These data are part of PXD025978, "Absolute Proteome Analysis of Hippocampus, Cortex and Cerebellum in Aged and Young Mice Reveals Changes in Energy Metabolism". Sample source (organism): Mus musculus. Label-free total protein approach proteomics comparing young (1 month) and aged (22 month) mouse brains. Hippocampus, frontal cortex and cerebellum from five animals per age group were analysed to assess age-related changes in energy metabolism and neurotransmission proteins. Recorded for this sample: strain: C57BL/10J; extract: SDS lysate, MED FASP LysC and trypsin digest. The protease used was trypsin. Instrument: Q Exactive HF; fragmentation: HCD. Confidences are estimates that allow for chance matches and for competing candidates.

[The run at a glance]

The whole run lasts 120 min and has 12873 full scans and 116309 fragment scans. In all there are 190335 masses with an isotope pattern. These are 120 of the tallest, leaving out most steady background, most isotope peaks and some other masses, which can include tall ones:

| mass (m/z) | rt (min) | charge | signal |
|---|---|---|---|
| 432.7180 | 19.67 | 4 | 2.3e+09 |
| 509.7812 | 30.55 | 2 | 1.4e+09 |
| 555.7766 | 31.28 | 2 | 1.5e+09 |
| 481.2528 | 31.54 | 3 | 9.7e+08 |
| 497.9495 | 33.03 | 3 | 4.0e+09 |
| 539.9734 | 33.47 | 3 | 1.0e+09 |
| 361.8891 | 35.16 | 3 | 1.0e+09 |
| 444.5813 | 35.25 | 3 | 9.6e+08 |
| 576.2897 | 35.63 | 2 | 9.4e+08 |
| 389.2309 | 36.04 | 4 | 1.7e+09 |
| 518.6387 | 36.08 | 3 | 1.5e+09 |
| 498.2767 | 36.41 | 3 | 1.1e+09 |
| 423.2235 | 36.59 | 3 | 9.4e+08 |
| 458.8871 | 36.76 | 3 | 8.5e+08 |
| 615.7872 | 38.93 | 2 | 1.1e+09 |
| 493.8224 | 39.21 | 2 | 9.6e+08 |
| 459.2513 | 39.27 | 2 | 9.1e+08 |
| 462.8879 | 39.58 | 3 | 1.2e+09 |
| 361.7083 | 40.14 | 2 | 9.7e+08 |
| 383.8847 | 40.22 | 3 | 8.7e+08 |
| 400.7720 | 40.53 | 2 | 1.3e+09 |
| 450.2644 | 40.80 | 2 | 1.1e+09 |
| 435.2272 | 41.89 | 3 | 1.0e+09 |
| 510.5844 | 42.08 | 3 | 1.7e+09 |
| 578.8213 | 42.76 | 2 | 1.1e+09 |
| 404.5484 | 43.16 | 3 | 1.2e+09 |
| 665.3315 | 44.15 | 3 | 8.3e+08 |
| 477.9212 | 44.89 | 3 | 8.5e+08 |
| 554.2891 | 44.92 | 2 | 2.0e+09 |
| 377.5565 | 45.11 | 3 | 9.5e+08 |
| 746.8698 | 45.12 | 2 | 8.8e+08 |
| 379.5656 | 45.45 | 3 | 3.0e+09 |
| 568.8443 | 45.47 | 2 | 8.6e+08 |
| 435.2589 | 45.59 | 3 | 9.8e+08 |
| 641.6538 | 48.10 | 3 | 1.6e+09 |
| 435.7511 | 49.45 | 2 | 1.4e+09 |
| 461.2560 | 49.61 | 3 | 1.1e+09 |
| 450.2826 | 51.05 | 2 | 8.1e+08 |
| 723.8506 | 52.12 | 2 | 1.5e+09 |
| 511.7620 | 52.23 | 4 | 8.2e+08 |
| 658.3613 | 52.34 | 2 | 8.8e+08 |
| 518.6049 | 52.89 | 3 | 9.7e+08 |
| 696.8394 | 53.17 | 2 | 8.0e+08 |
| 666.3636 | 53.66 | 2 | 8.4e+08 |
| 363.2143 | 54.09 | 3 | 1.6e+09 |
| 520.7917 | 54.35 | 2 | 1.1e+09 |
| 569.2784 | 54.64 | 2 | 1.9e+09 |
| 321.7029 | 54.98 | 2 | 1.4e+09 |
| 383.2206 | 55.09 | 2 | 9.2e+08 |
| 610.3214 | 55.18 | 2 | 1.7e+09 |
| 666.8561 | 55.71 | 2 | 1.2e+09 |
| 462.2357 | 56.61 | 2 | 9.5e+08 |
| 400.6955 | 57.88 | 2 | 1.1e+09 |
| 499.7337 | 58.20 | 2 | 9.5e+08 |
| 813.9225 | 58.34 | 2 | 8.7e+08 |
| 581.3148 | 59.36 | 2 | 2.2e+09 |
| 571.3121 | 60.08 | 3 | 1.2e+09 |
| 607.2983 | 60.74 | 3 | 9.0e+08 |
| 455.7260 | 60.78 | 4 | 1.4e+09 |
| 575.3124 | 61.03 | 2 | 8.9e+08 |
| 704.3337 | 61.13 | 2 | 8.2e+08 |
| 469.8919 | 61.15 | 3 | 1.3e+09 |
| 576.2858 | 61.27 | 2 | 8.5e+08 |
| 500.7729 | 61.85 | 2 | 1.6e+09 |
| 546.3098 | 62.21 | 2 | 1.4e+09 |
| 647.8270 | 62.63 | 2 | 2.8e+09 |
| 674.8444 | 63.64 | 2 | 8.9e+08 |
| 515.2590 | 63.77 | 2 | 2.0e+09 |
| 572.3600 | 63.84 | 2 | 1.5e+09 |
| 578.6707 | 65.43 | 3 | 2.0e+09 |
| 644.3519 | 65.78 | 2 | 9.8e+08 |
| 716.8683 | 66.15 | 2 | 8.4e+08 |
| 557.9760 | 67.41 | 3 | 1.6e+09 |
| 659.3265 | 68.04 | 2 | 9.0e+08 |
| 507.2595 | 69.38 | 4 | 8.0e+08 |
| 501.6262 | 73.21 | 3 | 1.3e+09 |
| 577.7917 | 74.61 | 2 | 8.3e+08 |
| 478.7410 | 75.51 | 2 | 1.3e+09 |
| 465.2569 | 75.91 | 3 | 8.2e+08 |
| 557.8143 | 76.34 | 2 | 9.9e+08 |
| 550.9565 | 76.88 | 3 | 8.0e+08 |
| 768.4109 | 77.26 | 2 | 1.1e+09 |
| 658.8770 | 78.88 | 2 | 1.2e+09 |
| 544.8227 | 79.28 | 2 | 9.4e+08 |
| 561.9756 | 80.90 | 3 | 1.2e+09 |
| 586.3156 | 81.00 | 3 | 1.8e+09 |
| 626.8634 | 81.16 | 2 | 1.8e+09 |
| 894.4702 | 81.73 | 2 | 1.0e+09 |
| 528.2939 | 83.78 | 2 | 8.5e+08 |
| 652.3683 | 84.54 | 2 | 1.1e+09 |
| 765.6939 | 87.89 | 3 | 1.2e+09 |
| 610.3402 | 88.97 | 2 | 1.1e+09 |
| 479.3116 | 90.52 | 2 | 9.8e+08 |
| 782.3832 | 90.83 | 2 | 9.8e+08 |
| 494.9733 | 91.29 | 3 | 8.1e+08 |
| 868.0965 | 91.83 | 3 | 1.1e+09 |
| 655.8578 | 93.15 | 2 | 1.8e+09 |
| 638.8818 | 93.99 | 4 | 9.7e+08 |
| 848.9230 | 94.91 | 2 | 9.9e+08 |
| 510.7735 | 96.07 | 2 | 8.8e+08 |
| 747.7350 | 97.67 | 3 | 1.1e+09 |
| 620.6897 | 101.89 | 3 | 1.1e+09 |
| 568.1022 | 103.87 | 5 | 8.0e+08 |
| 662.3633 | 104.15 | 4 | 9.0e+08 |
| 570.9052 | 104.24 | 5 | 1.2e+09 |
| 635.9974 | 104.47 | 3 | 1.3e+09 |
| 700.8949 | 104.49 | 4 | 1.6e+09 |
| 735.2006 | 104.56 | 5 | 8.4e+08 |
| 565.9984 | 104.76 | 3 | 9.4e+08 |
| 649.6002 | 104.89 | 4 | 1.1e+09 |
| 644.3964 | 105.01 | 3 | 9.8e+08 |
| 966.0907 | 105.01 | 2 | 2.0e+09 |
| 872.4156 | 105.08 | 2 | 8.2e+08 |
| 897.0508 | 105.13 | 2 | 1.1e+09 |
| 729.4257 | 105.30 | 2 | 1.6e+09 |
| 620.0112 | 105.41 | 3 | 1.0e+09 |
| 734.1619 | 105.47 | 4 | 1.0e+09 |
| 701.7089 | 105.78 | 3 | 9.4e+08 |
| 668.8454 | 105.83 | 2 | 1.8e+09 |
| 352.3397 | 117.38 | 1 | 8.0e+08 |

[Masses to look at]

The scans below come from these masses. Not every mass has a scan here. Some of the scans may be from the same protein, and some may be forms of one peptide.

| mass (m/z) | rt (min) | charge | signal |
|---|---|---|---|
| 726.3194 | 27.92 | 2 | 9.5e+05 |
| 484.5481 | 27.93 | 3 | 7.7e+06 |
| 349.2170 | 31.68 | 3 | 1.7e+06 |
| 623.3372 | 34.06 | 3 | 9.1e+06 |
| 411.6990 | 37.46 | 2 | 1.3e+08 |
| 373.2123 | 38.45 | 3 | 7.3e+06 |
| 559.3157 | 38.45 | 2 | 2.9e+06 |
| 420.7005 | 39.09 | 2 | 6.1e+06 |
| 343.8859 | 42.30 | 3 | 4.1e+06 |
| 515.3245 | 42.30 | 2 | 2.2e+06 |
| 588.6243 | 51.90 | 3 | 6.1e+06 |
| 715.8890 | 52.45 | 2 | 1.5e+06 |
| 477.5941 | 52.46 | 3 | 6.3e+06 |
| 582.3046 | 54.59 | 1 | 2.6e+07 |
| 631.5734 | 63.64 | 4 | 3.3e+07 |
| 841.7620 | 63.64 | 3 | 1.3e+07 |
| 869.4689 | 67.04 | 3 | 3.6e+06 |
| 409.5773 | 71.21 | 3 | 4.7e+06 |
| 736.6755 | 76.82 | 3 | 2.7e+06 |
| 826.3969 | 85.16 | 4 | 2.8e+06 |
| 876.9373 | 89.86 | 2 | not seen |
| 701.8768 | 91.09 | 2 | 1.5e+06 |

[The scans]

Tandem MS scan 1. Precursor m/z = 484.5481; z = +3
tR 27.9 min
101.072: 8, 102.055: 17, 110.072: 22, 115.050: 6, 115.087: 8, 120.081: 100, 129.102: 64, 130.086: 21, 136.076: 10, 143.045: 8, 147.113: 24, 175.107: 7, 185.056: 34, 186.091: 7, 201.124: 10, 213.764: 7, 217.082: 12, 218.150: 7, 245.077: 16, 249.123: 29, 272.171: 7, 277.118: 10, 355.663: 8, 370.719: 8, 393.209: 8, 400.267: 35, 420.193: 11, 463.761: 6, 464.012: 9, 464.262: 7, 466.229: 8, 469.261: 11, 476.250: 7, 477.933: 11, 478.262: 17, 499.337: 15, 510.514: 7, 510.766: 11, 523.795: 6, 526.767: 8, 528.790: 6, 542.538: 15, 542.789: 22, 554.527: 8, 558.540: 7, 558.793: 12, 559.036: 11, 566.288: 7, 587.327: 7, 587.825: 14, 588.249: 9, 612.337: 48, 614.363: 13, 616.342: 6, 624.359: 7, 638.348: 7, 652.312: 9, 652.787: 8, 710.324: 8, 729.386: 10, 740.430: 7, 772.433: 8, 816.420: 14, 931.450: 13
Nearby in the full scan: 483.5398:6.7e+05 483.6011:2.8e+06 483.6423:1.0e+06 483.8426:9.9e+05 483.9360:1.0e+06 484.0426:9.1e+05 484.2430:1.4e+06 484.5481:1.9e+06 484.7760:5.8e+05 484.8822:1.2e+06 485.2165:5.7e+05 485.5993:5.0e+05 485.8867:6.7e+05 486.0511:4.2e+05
Fragment matches: y_1 = 147.113, y_3 = 400.267, y_4 = 499.337, y_5 = 614.363, y_6 = 729.386, y_7 = 816.420, y_8 = 931.450, y_8^2+ = 466.229, y_11^2+ = 652.787, b_2 = 277.118, y_1-H2O = 129.102, y_1-NH3 = 130.086, a_2 = 249.123, E immonium = 102.055, F immonium = 120.081
Candidate: FEDEDSDDVPRK, 0.99
From: RNA-binding protein 25 (Rbm25, B2RY56)

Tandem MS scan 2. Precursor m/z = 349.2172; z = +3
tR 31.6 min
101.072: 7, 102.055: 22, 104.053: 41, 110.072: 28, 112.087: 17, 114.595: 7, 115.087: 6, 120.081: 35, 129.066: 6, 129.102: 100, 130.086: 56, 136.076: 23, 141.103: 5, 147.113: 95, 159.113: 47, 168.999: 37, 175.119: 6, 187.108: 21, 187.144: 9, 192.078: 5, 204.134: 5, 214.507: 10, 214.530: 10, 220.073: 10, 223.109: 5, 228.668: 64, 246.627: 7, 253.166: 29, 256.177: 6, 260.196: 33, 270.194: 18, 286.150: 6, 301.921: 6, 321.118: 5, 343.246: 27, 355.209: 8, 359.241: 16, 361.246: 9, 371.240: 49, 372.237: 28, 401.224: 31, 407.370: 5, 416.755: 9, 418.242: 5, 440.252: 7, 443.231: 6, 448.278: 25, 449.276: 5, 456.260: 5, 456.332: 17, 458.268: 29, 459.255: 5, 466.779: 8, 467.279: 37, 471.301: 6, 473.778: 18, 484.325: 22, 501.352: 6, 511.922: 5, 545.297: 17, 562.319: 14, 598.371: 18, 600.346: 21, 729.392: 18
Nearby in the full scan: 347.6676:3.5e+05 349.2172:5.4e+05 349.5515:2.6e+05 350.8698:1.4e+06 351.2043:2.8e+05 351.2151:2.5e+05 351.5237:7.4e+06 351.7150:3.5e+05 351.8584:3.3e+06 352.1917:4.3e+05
Fragment matches: y_1 = 147.113, y_2 = 260.196, y_3 = 361.246, y_4 = 448.278, y_5 = 562.319, y_8^2+ = 466.779, b_2 = 270.194, b_3 = 371.240, b_4 = 484.325, b_5 = 598.371, y_1-H2O = 129.102, y_1-NH3 = 130.086, y_5-NH3 = 545.297, y_8-NH3^2+ = 458.268, b_2-NH3 = 253.166, a_3 = 343.246, a_4 = 456.332, R-NH3 immonium = 112.087
Candidate: IRTLNSTLK, 0.99
From: Interactor protein for cytohesin exchange factors 1 (Ipcef1, Q5DU31)

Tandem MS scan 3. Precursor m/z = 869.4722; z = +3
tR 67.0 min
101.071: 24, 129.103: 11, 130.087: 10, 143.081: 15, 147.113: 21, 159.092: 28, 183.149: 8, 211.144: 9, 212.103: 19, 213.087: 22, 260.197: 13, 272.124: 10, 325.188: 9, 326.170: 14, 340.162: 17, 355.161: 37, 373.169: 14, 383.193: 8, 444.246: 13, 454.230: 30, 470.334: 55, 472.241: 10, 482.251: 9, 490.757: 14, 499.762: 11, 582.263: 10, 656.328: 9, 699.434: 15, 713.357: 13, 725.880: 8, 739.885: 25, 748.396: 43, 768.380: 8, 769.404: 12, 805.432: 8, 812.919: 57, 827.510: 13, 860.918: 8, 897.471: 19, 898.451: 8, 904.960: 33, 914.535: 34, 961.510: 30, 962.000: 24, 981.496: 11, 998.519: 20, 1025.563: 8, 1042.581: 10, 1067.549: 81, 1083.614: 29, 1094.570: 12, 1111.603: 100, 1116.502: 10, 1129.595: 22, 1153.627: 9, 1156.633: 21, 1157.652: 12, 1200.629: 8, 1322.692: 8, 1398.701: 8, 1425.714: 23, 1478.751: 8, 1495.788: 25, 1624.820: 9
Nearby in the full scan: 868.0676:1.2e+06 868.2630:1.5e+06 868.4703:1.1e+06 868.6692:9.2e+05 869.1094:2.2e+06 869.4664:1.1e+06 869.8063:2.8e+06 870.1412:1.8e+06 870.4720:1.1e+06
Fragment matches: y_1 = 147.113, y_2 = 260.197, y_4 = 470.334, y_6 = 699.434, y_8 = 914.535, y_9 = 1042.581, y_10 = 1156.633, y_13 = 1495.788, y_13^2+ = 748.396, y_20^2+ = 1153.627, b_5 = 656.328, b_6 = 769.404, b_7 = 897.471, b_8 = 998.519, b_8^2+ = 499.762, b_9 = 1111.603, b_11 = 1322.692, b_12^2+ = 725.880, y_1-H2O = 129.103, y_1-NH3 = 130.087, y_9-NH3 = 1025.563, y_13-NH3 = 1478.751, y_13-NH3^2+ = 739.885, b_8-NH3 = 981.496, b_8-H2O^2+ = 490.757, b_9-NH3 = 1094.570, a_9 = 1083.614, int(LP-CO) = 183.149, int(LP) = 211.144, int(PN) = 212.103, int(LPN) = 325.188, int(PNQ) = 340.162, int(PNQNQ) = 582.263, Q immonium = 101.071, W immonium = 159.092
Candidate: WNAQRIQTLPNQNQSQTQPLLK, 0.90
From: Cell division cycle and apoptosis regulator protein 1 (Ccar1, Q8CH18)

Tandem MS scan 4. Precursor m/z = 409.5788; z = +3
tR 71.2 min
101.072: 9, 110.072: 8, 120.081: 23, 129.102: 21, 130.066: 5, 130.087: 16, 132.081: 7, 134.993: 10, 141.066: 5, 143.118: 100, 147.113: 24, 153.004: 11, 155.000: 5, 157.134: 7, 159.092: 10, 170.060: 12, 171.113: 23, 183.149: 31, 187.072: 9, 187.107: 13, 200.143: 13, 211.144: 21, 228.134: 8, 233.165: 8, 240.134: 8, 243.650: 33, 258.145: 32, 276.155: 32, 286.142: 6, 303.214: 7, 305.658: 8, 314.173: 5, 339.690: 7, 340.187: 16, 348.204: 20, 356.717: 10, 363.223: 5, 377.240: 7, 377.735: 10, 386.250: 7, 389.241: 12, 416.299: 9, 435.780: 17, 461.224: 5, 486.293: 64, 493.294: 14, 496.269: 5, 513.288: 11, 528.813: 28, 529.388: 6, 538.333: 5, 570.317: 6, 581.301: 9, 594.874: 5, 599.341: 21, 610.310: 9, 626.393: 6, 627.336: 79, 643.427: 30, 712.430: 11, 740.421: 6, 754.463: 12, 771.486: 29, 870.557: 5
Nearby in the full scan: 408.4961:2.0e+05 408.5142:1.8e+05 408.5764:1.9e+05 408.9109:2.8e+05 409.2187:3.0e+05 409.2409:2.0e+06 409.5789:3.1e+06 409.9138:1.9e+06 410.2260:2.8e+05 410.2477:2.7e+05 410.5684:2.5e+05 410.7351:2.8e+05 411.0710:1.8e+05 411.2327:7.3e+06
Fragment matches: y_1 = 147.113, y_2 = 303.214, y_3 = 416.299, y_4 = 529.388, y_5 = 643.427, y_6 = 771.486, y_6^2+ = 386.250, y_7 = 870.557, y_7^2+ = 435.780, y_8^2+ = 493.294, y_9^2+ = 528.813, b_2 = 171.113, y_1-H2O = 129.102, y_1-NH3 = 130.087, y_6-NH3 = 754.463, y_6-NH3^2+ = 377.735, a_2 = 143.118, int(ADV) = 286.142, Q immonium = 101.072
Candidate: GLADVQNLLRK, 0.99
From: Spectrin alpha chain, erythrocytic 1 (Spta1, P08032)

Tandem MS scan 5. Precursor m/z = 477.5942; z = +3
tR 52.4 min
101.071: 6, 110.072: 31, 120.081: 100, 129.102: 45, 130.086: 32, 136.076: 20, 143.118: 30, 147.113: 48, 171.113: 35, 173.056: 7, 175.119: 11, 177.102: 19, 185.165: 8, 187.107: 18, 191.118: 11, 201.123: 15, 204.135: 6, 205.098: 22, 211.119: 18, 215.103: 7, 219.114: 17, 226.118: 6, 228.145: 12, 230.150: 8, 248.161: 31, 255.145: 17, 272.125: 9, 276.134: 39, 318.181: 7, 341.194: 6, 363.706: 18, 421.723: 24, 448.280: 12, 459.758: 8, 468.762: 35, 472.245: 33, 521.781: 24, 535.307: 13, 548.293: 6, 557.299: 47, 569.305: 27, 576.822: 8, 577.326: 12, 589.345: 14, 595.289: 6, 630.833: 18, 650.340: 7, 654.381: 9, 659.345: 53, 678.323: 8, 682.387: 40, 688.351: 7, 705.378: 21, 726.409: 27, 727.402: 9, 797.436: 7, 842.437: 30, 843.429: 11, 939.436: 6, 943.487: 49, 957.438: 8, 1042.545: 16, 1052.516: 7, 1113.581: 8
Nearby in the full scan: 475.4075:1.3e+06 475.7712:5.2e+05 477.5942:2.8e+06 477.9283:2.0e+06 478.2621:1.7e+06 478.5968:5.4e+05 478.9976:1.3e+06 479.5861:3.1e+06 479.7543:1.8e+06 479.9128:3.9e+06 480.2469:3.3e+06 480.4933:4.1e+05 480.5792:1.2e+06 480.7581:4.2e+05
Fragment matches: y_1 = 147.113, y_2 = 248.161, y_4 = 448.280, y_5 = 577.326, y_6 = 705.378, y_7 = 842.437, y_7^2+ = 421.723, y_8 = 943.487, y_8^2+ = 472.245, y_9 = 1042.545, y_9^2+ = 521.781, y_10 = 1113.581, y_10^2+ = 557.299, y_11^2+ = 630.833, y_12^2+ = 659.345, b_2 = 171.113, b_3 = 318.181, y_1-H2O = 129.102, y_1-NH3 = 130.086, y_2-H2O = 230.150, y_6-NH3 = 688.351, y_10-H2O^2+ = 548.293, y_12-H2O^2+ = 650.340, b_10-H2O = 1052.516, a_2 = 143.118, int(GF-CO) = 177.102, int(FA-CO) = 191.118, int(VT) = 201.123, int(GF) = 205.098, int(FA) = 219.114, int(GFA) = 276.134, Q immonium = 101.071, H immonium = 110.072, F immonium = 120.081
Candidate: LGFAVTHQESITK, 0.99
From: Interactor protein for cytohesin exchange factors 1 (Ipcef1, Q5DU31)

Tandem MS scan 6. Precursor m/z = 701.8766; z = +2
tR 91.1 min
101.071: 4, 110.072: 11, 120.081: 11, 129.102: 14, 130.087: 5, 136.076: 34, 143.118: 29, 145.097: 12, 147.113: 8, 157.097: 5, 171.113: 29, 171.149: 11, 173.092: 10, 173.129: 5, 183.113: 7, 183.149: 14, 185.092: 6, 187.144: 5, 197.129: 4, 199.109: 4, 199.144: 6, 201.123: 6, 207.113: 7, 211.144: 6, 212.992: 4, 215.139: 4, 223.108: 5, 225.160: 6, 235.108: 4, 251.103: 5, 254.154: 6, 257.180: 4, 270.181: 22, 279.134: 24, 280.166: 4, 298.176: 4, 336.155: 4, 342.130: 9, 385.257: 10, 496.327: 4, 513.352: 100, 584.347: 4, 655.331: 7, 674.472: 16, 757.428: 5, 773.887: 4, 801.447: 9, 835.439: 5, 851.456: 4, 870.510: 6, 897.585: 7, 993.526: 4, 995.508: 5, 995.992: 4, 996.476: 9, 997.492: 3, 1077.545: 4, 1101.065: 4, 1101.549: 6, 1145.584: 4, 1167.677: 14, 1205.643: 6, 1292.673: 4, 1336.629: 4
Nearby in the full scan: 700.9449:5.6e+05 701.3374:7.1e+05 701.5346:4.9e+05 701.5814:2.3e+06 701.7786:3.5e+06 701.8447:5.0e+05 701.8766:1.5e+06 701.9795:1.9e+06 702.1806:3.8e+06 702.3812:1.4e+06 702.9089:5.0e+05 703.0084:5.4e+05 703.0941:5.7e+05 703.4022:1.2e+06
Fragment matches: nothing assigned
Candidate: no reliable match

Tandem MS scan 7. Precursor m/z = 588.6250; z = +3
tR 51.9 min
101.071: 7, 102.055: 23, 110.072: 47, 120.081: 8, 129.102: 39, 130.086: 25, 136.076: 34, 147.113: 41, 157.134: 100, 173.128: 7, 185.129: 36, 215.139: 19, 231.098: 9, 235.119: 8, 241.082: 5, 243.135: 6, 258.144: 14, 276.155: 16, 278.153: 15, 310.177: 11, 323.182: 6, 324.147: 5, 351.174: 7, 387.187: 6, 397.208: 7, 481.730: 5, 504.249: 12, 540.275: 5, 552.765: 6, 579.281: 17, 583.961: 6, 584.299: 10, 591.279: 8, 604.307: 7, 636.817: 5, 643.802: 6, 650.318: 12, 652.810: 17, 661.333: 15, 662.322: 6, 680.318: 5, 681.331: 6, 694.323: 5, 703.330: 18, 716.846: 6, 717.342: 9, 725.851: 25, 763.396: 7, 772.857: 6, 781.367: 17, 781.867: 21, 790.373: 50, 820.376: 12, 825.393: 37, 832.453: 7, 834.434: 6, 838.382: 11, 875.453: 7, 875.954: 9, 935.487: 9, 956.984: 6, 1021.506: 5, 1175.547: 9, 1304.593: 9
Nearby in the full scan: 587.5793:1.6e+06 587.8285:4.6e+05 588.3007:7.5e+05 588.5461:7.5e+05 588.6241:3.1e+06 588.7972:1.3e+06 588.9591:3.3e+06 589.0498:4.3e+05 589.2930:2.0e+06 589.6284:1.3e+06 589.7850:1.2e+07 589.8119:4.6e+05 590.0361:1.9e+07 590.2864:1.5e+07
Fragment matches: y_1 = 147.113, y_2 = 276.155, y_7 = 832.453, y_10^2+ = 604.307, y_11^2+ = 661.333, y_12^2+ = 725.851, y_13^2+ = 790.373, b_2 = 185.129, b_10 = 1175.547, y_1-H2O = 129.102, y_1-NH3 = 130.086, y_2-H2O = 258.144, y_3-H2O = 387.187, y_11-NH3^2+ = 652.810, y_12-H2O^2+ = 716.846, y_12-NH3^2+ = 717.342, y_13-H2O^2+ = 781.367, a_2 = 157.134, int(LE-CO) = 215.139, int(LE) = 243.135, E immonium = 102.055, F immonium = 120.081, y_13-H2O^2+ 13C = 781.867
Candidate: ALEENNNFSRLAEEK, 0.99
From: Stathmin-3 (Stmn3, O70166)

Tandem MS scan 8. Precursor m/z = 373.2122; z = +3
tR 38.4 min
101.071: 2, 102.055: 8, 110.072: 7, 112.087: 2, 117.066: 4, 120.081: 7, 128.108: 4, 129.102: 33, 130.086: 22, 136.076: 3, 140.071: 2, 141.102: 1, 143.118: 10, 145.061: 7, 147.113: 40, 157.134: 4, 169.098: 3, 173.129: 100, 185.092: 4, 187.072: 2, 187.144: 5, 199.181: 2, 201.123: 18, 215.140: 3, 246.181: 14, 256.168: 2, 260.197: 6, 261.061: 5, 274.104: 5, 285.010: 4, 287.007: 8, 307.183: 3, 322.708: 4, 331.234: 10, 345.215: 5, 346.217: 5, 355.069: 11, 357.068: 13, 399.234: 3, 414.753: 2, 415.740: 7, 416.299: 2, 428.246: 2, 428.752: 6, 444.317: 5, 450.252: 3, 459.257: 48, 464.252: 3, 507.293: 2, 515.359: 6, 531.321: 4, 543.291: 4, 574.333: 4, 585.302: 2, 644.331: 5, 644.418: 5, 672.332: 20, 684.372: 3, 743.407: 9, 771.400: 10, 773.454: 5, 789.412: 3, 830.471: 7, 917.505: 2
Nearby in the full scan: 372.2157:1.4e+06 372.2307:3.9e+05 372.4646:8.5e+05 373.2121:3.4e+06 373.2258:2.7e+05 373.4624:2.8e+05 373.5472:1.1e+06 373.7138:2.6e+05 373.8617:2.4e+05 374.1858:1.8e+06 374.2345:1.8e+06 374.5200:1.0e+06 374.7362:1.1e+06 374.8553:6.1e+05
Fragment matches: y_1 = 147.113, y_2 = 246.181, y_4 = 531.321, y_5^2+ = 322.708, y_6 = 773.454, y_7 = 830.471, y_7^2+ = 415.740, y_8 = 917.505, y_8^2+ = 459.257, b_2 = 201.123, b_7 = 743.407, y_1-H2O = 129.102, y_1-NH3 = 130.086, y_8-H2O^2+ = 450.252, a_2 = 173.129, int(SG-CO) = 117.066, int(SG) = 145.061, int(GE) = 187.072, int(SGE) = 274.104, int(ELR) = 399.234, E immonium = 102.055, R-NH3 immonium = 112.087
Candidate: SLSGELREVK, 0.99
From: Cell division cycle and apoptosis regulator protein 1 (Ccar1, Q8CH18)

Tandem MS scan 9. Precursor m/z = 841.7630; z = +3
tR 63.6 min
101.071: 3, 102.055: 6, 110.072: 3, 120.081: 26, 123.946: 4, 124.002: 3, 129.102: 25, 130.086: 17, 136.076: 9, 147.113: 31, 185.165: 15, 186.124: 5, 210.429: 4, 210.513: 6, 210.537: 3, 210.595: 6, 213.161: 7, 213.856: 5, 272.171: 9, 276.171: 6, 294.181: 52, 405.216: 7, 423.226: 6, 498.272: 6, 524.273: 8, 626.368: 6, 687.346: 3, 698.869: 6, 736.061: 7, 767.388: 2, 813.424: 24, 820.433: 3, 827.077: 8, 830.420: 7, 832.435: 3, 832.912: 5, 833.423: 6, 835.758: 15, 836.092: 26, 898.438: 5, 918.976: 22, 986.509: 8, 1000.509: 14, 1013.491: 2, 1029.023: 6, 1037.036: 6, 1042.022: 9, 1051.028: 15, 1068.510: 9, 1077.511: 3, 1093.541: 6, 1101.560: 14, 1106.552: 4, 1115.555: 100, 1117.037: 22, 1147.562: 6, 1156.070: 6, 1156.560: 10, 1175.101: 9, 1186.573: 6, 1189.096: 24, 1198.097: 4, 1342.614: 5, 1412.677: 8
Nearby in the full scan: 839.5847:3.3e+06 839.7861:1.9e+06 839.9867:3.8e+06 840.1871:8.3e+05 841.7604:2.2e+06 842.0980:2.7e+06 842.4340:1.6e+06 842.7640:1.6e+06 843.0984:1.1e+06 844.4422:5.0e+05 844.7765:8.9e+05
Fragment matches: y_1 = 147.113, y_2 = 294.181, y_3 = 423.226, y_4 = 524.273, y_5 = 687.346, y_7 = 898.438, y_19^2+ = 1156.070, b_2 = 213.161, b_11^2+ = 626.368, b_14^2+ = 813.424, b_16^2+ = 918.976, b_17^2+ = 1000.509, b_18^2+ = 1051.028, b_19^2+ = 1115.555, b_20^2+ = 1189.096, y_1-H2O = 129.102, y_1-NH3 = 130.086, y_2-H2O = 276.171, y_3-H2O = 405.216, y_17-NH3^2+ = 1068.510, y_19-NH3^2+ = 1147.562, b_18-H2O^2+ = 1042.022, b_19-H2O^2+ = 1106.552, a_2 = 185.165, precursor-H2O^3+ = 835.758, precursor-NH3^3+ = 836.092, Q immonium = 101.071, E immonium = 102.055, F immonium = 120.081, Y immonium = 136.076
Candidate: VLGTPTREQIREMNPNYTEFK, 0.90
From: Glycogen synthase kinase-3 alpha (Gsk3a, Q2NL51) (or a close relative)

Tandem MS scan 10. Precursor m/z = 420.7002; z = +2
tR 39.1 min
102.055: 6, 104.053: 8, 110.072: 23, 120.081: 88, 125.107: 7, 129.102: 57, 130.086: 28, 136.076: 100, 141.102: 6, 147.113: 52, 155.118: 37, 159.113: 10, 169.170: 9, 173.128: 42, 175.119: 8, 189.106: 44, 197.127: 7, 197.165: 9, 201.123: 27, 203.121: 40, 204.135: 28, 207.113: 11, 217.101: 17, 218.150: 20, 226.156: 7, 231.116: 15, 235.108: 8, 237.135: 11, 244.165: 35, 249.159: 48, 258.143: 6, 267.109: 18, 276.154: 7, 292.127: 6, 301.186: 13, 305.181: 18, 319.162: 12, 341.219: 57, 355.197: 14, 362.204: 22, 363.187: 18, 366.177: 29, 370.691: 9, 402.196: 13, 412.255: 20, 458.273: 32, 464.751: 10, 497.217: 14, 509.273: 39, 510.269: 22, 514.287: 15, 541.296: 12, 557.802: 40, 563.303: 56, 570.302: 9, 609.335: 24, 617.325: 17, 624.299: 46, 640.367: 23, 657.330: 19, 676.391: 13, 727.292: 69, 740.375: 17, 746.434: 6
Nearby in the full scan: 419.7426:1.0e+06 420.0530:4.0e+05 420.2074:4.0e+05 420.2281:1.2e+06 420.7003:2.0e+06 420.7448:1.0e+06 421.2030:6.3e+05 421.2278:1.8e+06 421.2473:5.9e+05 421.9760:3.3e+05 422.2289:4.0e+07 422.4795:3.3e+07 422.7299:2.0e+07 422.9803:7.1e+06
Fragment matches: y_1 = 147.113, y_2 = 218.150, y_3 = 305.181, y_4 = 362.204, y_5 = 509.273, y_6 = 624.299, b_2 = 217.101, y_1-H2O = 129.102, y_1-NH3 = 130.086, y_2-NH3 = 201.123, a_2 = 189.106, int(FGS) = 292.127, F immonium = 120.081
Candidate: LCDFGSAK, 0.99
From: Glycogen synthase kinase-3 alpha (Gsk3a, Q2NL51) (or a close relative)
Likely co-fragmented peptide: LSVEAPPK (2+, m/z 420.75): y_2 = 244.165, y_3 = 341.219, y_4 = 412.255, y_5 = 541.296, y_6 = 640.367

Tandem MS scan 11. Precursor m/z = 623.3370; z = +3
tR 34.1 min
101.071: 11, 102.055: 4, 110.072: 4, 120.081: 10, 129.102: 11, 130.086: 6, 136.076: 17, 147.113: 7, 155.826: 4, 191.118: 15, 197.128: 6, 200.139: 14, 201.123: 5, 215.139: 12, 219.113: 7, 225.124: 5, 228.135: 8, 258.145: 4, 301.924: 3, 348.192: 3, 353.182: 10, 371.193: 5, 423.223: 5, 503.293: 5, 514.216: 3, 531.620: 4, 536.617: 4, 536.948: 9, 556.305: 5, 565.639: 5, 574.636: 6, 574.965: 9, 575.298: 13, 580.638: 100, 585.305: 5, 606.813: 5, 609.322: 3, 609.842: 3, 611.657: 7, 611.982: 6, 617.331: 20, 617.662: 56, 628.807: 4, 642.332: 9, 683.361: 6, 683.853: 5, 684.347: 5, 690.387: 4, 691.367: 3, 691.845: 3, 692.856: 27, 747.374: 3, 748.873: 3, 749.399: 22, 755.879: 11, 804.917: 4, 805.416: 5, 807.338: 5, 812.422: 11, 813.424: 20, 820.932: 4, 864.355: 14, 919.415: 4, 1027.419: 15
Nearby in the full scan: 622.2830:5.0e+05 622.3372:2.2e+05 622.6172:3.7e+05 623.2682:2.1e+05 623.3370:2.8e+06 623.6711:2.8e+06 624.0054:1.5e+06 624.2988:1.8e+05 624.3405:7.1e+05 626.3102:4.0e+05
Fragment matches: y_11^2+ = 692.856, y_12^2+ = 749.399, y_13^2+ = 813.424, b_3 = 371.193, b_11^2+ = 684.347, y_11-H2O^2+ = 683.853, y_13-NH3^2+ = 804.917, b_2-H2O = 225.124, b_3-H2O = 353.182, a_1 = 102.055, a_2 = 215.139, precursor-H2O^3+ = 617.331, precursor-NH3^3+ = 617.662, H immonium = 110.072, y_13-NH3^2+ 13C = 805.416
Candidate: ELQIMRKLDHCNIVR, 0.30; alternatively something else, 0.70
From: Glycogen synthase kinase-3 alpha (Gsk3a, Q2NL51) (or a close relative), if the peptide is right

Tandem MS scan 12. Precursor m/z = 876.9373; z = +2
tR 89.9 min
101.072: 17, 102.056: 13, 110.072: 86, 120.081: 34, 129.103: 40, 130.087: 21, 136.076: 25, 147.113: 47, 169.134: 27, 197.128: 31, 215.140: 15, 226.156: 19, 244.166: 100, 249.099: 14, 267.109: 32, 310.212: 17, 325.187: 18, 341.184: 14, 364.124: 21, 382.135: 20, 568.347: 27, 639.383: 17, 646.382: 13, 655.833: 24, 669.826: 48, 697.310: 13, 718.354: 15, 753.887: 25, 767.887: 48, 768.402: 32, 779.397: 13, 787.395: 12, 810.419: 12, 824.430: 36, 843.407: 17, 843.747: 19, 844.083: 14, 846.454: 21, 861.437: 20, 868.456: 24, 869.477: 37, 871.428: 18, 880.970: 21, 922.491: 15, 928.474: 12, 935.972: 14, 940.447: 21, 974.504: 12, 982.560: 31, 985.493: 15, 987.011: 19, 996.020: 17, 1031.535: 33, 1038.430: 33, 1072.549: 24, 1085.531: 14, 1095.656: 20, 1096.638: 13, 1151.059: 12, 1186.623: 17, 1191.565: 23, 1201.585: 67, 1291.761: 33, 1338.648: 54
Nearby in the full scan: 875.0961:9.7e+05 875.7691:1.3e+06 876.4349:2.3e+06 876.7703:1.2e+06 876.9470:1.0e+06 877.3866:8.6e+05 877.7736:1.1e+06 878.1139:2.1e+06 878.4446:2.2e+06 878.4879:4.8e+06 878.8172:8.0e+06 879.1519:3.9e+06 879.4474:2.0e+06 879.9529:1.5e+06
Fragment matches: y_1 = 147.113, y_2 = 244.166, y_10 = 1186.623, b_2 = 267.109, b_3 = 382.135, y_1-H2O = 129.103, y_1-NH3 = 130.087, y_2-H2O = 226.156, y_3-H2O = 341.184, b_2-H2O = 249.099, b_3-H2O = 364.124, a_1 = 102.056, Q immonium = 101.072, H immonium = 110.072
Candidate: EHDLAMINQLLDDPK at M+1, 0.75; alternatively something else, 0.25
From: Interactor protein for cytohesin exchange factors 1 (Ipcef1, Q5DU31), if the peptide is right

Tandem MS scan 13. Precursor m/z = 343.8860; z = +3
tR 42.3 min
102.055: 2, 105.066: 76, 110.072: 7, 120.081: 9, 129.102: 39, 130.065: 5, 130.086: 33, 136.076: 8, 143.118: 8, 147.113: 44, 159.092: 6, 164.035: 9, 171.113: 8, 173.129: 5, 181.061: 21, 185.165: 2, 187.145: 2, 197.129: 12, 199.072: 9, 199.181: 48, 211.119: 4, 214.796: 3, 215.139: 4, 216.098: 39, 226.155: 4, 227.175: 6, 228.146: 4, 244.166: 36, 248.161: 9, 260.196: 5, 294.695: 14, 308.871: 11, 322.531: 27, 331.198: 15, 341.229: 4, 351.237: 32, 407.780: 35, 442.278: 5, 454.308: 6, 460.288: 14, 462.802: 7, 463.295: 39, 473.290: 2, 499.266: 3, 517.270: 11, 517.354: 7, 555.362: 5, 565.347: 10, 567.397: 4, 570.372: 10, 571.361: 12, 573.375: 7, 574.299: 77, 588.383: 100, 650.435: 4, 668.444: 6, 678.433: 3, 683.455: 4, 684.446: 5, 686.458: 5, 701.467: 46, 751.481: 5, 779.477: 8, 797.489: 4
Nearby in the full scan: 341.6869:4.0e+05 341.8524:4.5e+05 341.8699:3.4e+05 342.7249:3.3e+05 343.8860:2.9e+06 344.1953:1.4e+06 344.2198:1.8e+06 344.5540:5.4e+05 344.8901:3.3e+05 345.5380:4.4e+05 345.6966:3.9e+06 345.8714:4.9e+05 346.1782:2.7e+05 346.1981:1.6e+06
Fragment matches: y_1 = 147.113, y_2 = 248.161, y_5 = 588.383, y_5^2+ = 294.695, y_6 = 701.467, y_6^2+ = 351.237, y_7^2+ = 407.780, b_2 = 216.098, y_1-H2O = 129.102, y_1-NH3 = 130.086, y_5-H2O = 570.372, y_5-NH3 = 571.361, y_6-H2O = 683.455, y_6-NH3 = 684.446, y_8-H2O^2+ = 462.802, y_8-NH3^2+ = 463.295, b_2-NH3 = 199.072, int(LT-CO) = 187.145, int(LT-H2O) = 197.129, int(LI-CO) = 199.181, int(LT) = 215.139, int(LI) = 227.175, int(AR) = 228.146, int(IAR) = 341.229, int(ARLT) = 442.278
Candidate: SQLIARLTK, 0.99
From: Cell division cycle and apoptosis regulator protein 1 (Ccar1, Q8CH18)

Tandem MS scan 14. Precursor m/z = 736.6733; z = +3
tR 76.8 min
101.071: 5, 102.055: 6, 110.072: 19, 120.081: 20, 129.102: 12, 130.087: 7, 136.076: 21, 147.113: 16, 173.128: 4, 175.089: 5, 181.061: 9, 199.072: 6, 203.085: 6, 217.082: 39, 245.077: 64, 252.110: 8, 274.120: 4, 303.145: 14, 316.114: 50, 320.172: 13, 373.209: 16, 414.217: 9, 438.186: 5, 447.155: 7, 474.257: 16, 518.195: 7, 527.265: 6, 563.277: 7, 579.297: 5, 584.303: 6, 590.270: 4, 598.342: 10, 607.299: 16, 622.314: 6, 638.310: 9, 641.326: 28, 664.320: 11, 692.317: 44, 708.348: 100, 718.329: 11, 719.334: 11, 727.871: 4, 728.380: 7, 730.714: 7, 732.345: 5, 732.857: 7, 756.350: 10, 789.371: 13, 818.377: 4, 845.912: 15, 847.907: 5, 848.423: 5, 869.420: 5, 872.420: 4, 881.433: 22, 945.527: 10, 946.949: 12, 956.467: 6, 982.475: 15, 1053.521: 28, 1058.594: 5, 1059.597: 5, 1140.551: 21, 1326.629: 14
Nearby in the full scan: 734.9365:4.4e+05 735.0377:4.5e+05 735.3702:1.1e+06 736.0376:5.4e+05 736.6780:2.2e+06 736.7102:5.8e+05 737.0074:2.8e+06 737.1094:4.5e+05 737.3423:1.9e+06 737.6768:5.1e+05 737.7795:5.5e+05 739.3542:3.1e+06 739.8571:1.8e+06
Fragment matches: y_1 = 147.113, y_3 = 373.209, y_5 = 584.303, y_6 = 641.326, y_7 = 756.350, y_9 = 956.467, y_10 = 1053.521, y_10^2+ = 527.265, y_11 = 1140.551, y_12 = 1326.629, y_13^2+ = 732.345, y_15^2+ = 789.371, y_16^2+ = 845.912, y_17^2+ = 881.433, y_18^2+ = 946.949, y_19^2+ = 982.475, b_2 = 245.077, b_3 = 316.114, b_4 = 447.155, b_5 = 518.195, y_1-H2O = 129.102, y_1-NH3 = 130.087, y_17-H2O^2+ = 872.420, a_2 = 217.082, int(AM-CO) = 175.089, int(AM) = 203.085, int(GGH) = 252.110, int(WS) = 274.120, int(GGHW) = 438.186, E immonium = 102.055, H immonium = 110.072
Candidate: DEAMAIGGHWSPSLDGPNPEK, 0.99
From: Cell division cycle and apoptosis regulator protein 1 (Ccar1, Q8CH18)

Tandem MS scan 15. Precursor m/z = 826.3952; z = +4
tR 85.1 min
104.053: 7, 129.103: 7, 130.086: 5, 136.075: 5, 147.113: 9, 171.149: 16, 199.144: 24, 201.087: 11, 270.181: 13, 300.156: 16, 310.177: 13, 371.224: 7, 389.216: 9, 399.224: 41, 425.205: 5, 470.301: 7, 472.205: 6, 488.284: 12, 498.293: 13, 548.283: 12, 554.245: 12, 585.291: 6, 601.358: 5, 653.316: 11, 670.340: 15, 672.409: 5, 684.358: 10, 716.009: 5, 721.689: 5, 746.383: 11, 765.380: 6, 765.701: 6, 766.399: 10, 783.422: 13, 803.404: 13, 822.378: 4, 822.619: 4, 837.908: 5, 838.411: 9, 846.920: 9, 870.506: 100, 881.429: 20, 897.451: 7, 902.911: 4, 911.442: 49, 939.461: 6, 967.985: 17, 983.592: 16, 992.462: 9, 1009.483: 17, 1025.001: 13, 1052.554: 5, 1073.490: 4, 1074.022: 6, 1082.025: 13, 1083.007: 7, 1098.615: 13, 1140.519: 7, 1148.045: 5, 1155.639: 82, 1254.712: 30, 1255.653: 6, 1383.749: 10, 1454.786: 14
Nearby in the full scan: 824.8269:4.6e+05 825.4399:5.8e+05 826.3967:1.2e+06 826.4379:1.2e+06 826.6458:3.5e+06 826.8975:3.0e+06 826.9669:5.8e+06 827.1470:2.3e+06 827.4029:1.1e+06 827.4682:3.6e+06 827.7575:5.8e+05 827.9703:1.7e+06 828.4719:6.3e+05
Fragment matches: y_1 = 147.113, y_2 = 310.177, y_3 = 425.205, y_4 = 554.245, y_5 = 653.316, y_6 = 766.399, y_7 = 881.429, y_8 = 1009.483, y_9 = 1140.519, b_4 = 548.283, b_13^2+ = 746.383, b_14^2+ = 803.404, b_15^2+ = 846.920, b_16^2+ = 911.442, b_17^2+ = 967.985, b_18^2+ = 1025.001, b_19^2+ = 1082.025, b_19^3+ = 721.689, y_1-H2O = 129.103, y_1-NH3 = 130.086, y_8-NH3 = 992.462, b_15-H2O^2+ = 837.908, b_15-NH3^2+ = 838.411, M immonium = 104.053, Y immonium = 136.075
Candidate: RYLDGLTAERTSQNSELNNMQDLVEDYK, 0.99
From: Keratin, type II cytoskeletal 2 epidermal (KRT2, P35908, Homo sapiens) (or a close relative), a common contaminant
Likely co-fragmented peptide: VVAEVGDIPTALVQNK (2+, m/z 826.97): b_2 = 199.144, b_3 = 270.181, y_3 = 389.216, b_4 = 399.224, y_4 = 488.284, b_5 = 498.293, b_7 = 670.340, y_6 = 672.409, b_8 = 783.422, y_8 = 870.506, y_9 = 983.592, y_10 = 1098.615, y_11 = 1155.639, y_12 = 1254.712, y_13 = 1383.749, y_14 = 1454.786

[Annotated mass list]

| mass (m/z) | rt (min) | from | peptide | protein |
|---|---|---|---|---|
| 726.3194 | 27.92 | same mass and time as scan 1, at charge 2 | FEDEDSDDVPRK | Rbm25 |
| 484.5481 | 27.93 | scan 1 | FEDEDSDDVPRK | Rbm25 |
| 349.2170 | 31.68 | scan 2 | IRTLNSTLK | Ipcef1 |
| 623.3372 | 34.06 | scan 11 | ELQIMRKLDHCNIVR (only a guess) | Gsk3a (or a close relative), if the peptide is right |
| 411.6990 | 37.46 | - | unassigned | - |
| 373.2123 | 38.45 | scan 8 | SLSGELREVK | Ccar1 |
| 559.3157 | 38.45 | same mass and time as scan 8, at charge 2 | SLSGELREVK | Ccar1 |
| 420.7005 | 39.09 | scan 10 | LCDFGSAK | Gsk3a (or a close relative) |
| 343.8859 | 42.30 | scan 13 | SQLIARLTK | Ccar1 |
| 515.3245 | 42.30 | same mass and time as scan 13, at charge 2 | SQLIARLTK | Ccar1 |
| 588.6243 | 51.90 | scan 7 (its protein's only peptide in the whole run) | ALEENNNFSRLAEEK | Stmn3 (rests on one peptide) |
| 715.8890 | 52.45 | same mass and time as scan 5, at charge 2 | LGFAVTHQESITK | Ipcef1 |
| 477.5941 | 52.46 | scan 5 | LGFAVTHQESITK | Ipcef1 |
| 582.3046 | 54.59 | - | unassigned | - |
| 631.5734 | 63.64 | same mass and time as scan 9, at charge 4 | VLGTPTREQIREMNPNYTEFK | Gsk3a (or a close relative) |
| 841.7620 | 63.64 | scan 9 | VLGTPTREQIREMNPNYTEFK | Gsk3a (or a close relative) |
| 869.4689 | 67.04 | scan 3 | WNAQRIQTLPNQNQSQTQPLLK | Ccar1 |
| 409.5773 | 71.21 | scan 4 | GLADVQNLLRK | Spta1 |
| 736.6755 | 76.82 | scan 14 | DEAMAIGGHWSPSLDGPNPEK | Ccar1 |
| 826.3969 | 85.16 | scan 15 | RYLDGLTAERTSQNSELNNMQDLVEDYK | KRT2 of Homo sapiens (or a close relative), a contaminant |
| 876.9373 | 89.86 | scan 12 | EHDLAMINQLLDDPK at M+1 (uncertain) | Ipcef1, if the peptide is right |
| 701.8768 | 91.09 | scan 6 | unassigned | - |

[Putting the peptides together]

- Scans 2 and 5: 2 peptides of Interactor protein for cytohesin exchange factors 1 (Ipcef1, Q5DU31). These scans cover residues 107-119 and 332-340 of its 406 residues. Scan 12 may belong here too.
- Scans 3, 8, 13 and 14: 4 peptides of Cell division cycle and apoptosis regulator protein 1 (Ccar1, Q8CH18). These scans cover residues 197-218, 492-512, 657-665 and 1074-1083 of its 1146 residues.
- Scans 9 and 10: 2 peptides of Glycogen synthase kinase-3 alpha (Gsk3a, Q2NL51). These scans cover residues 261-268 and 335-355 of its 490 residues. Each could also come from a close relative. Scan 11 may belong here too.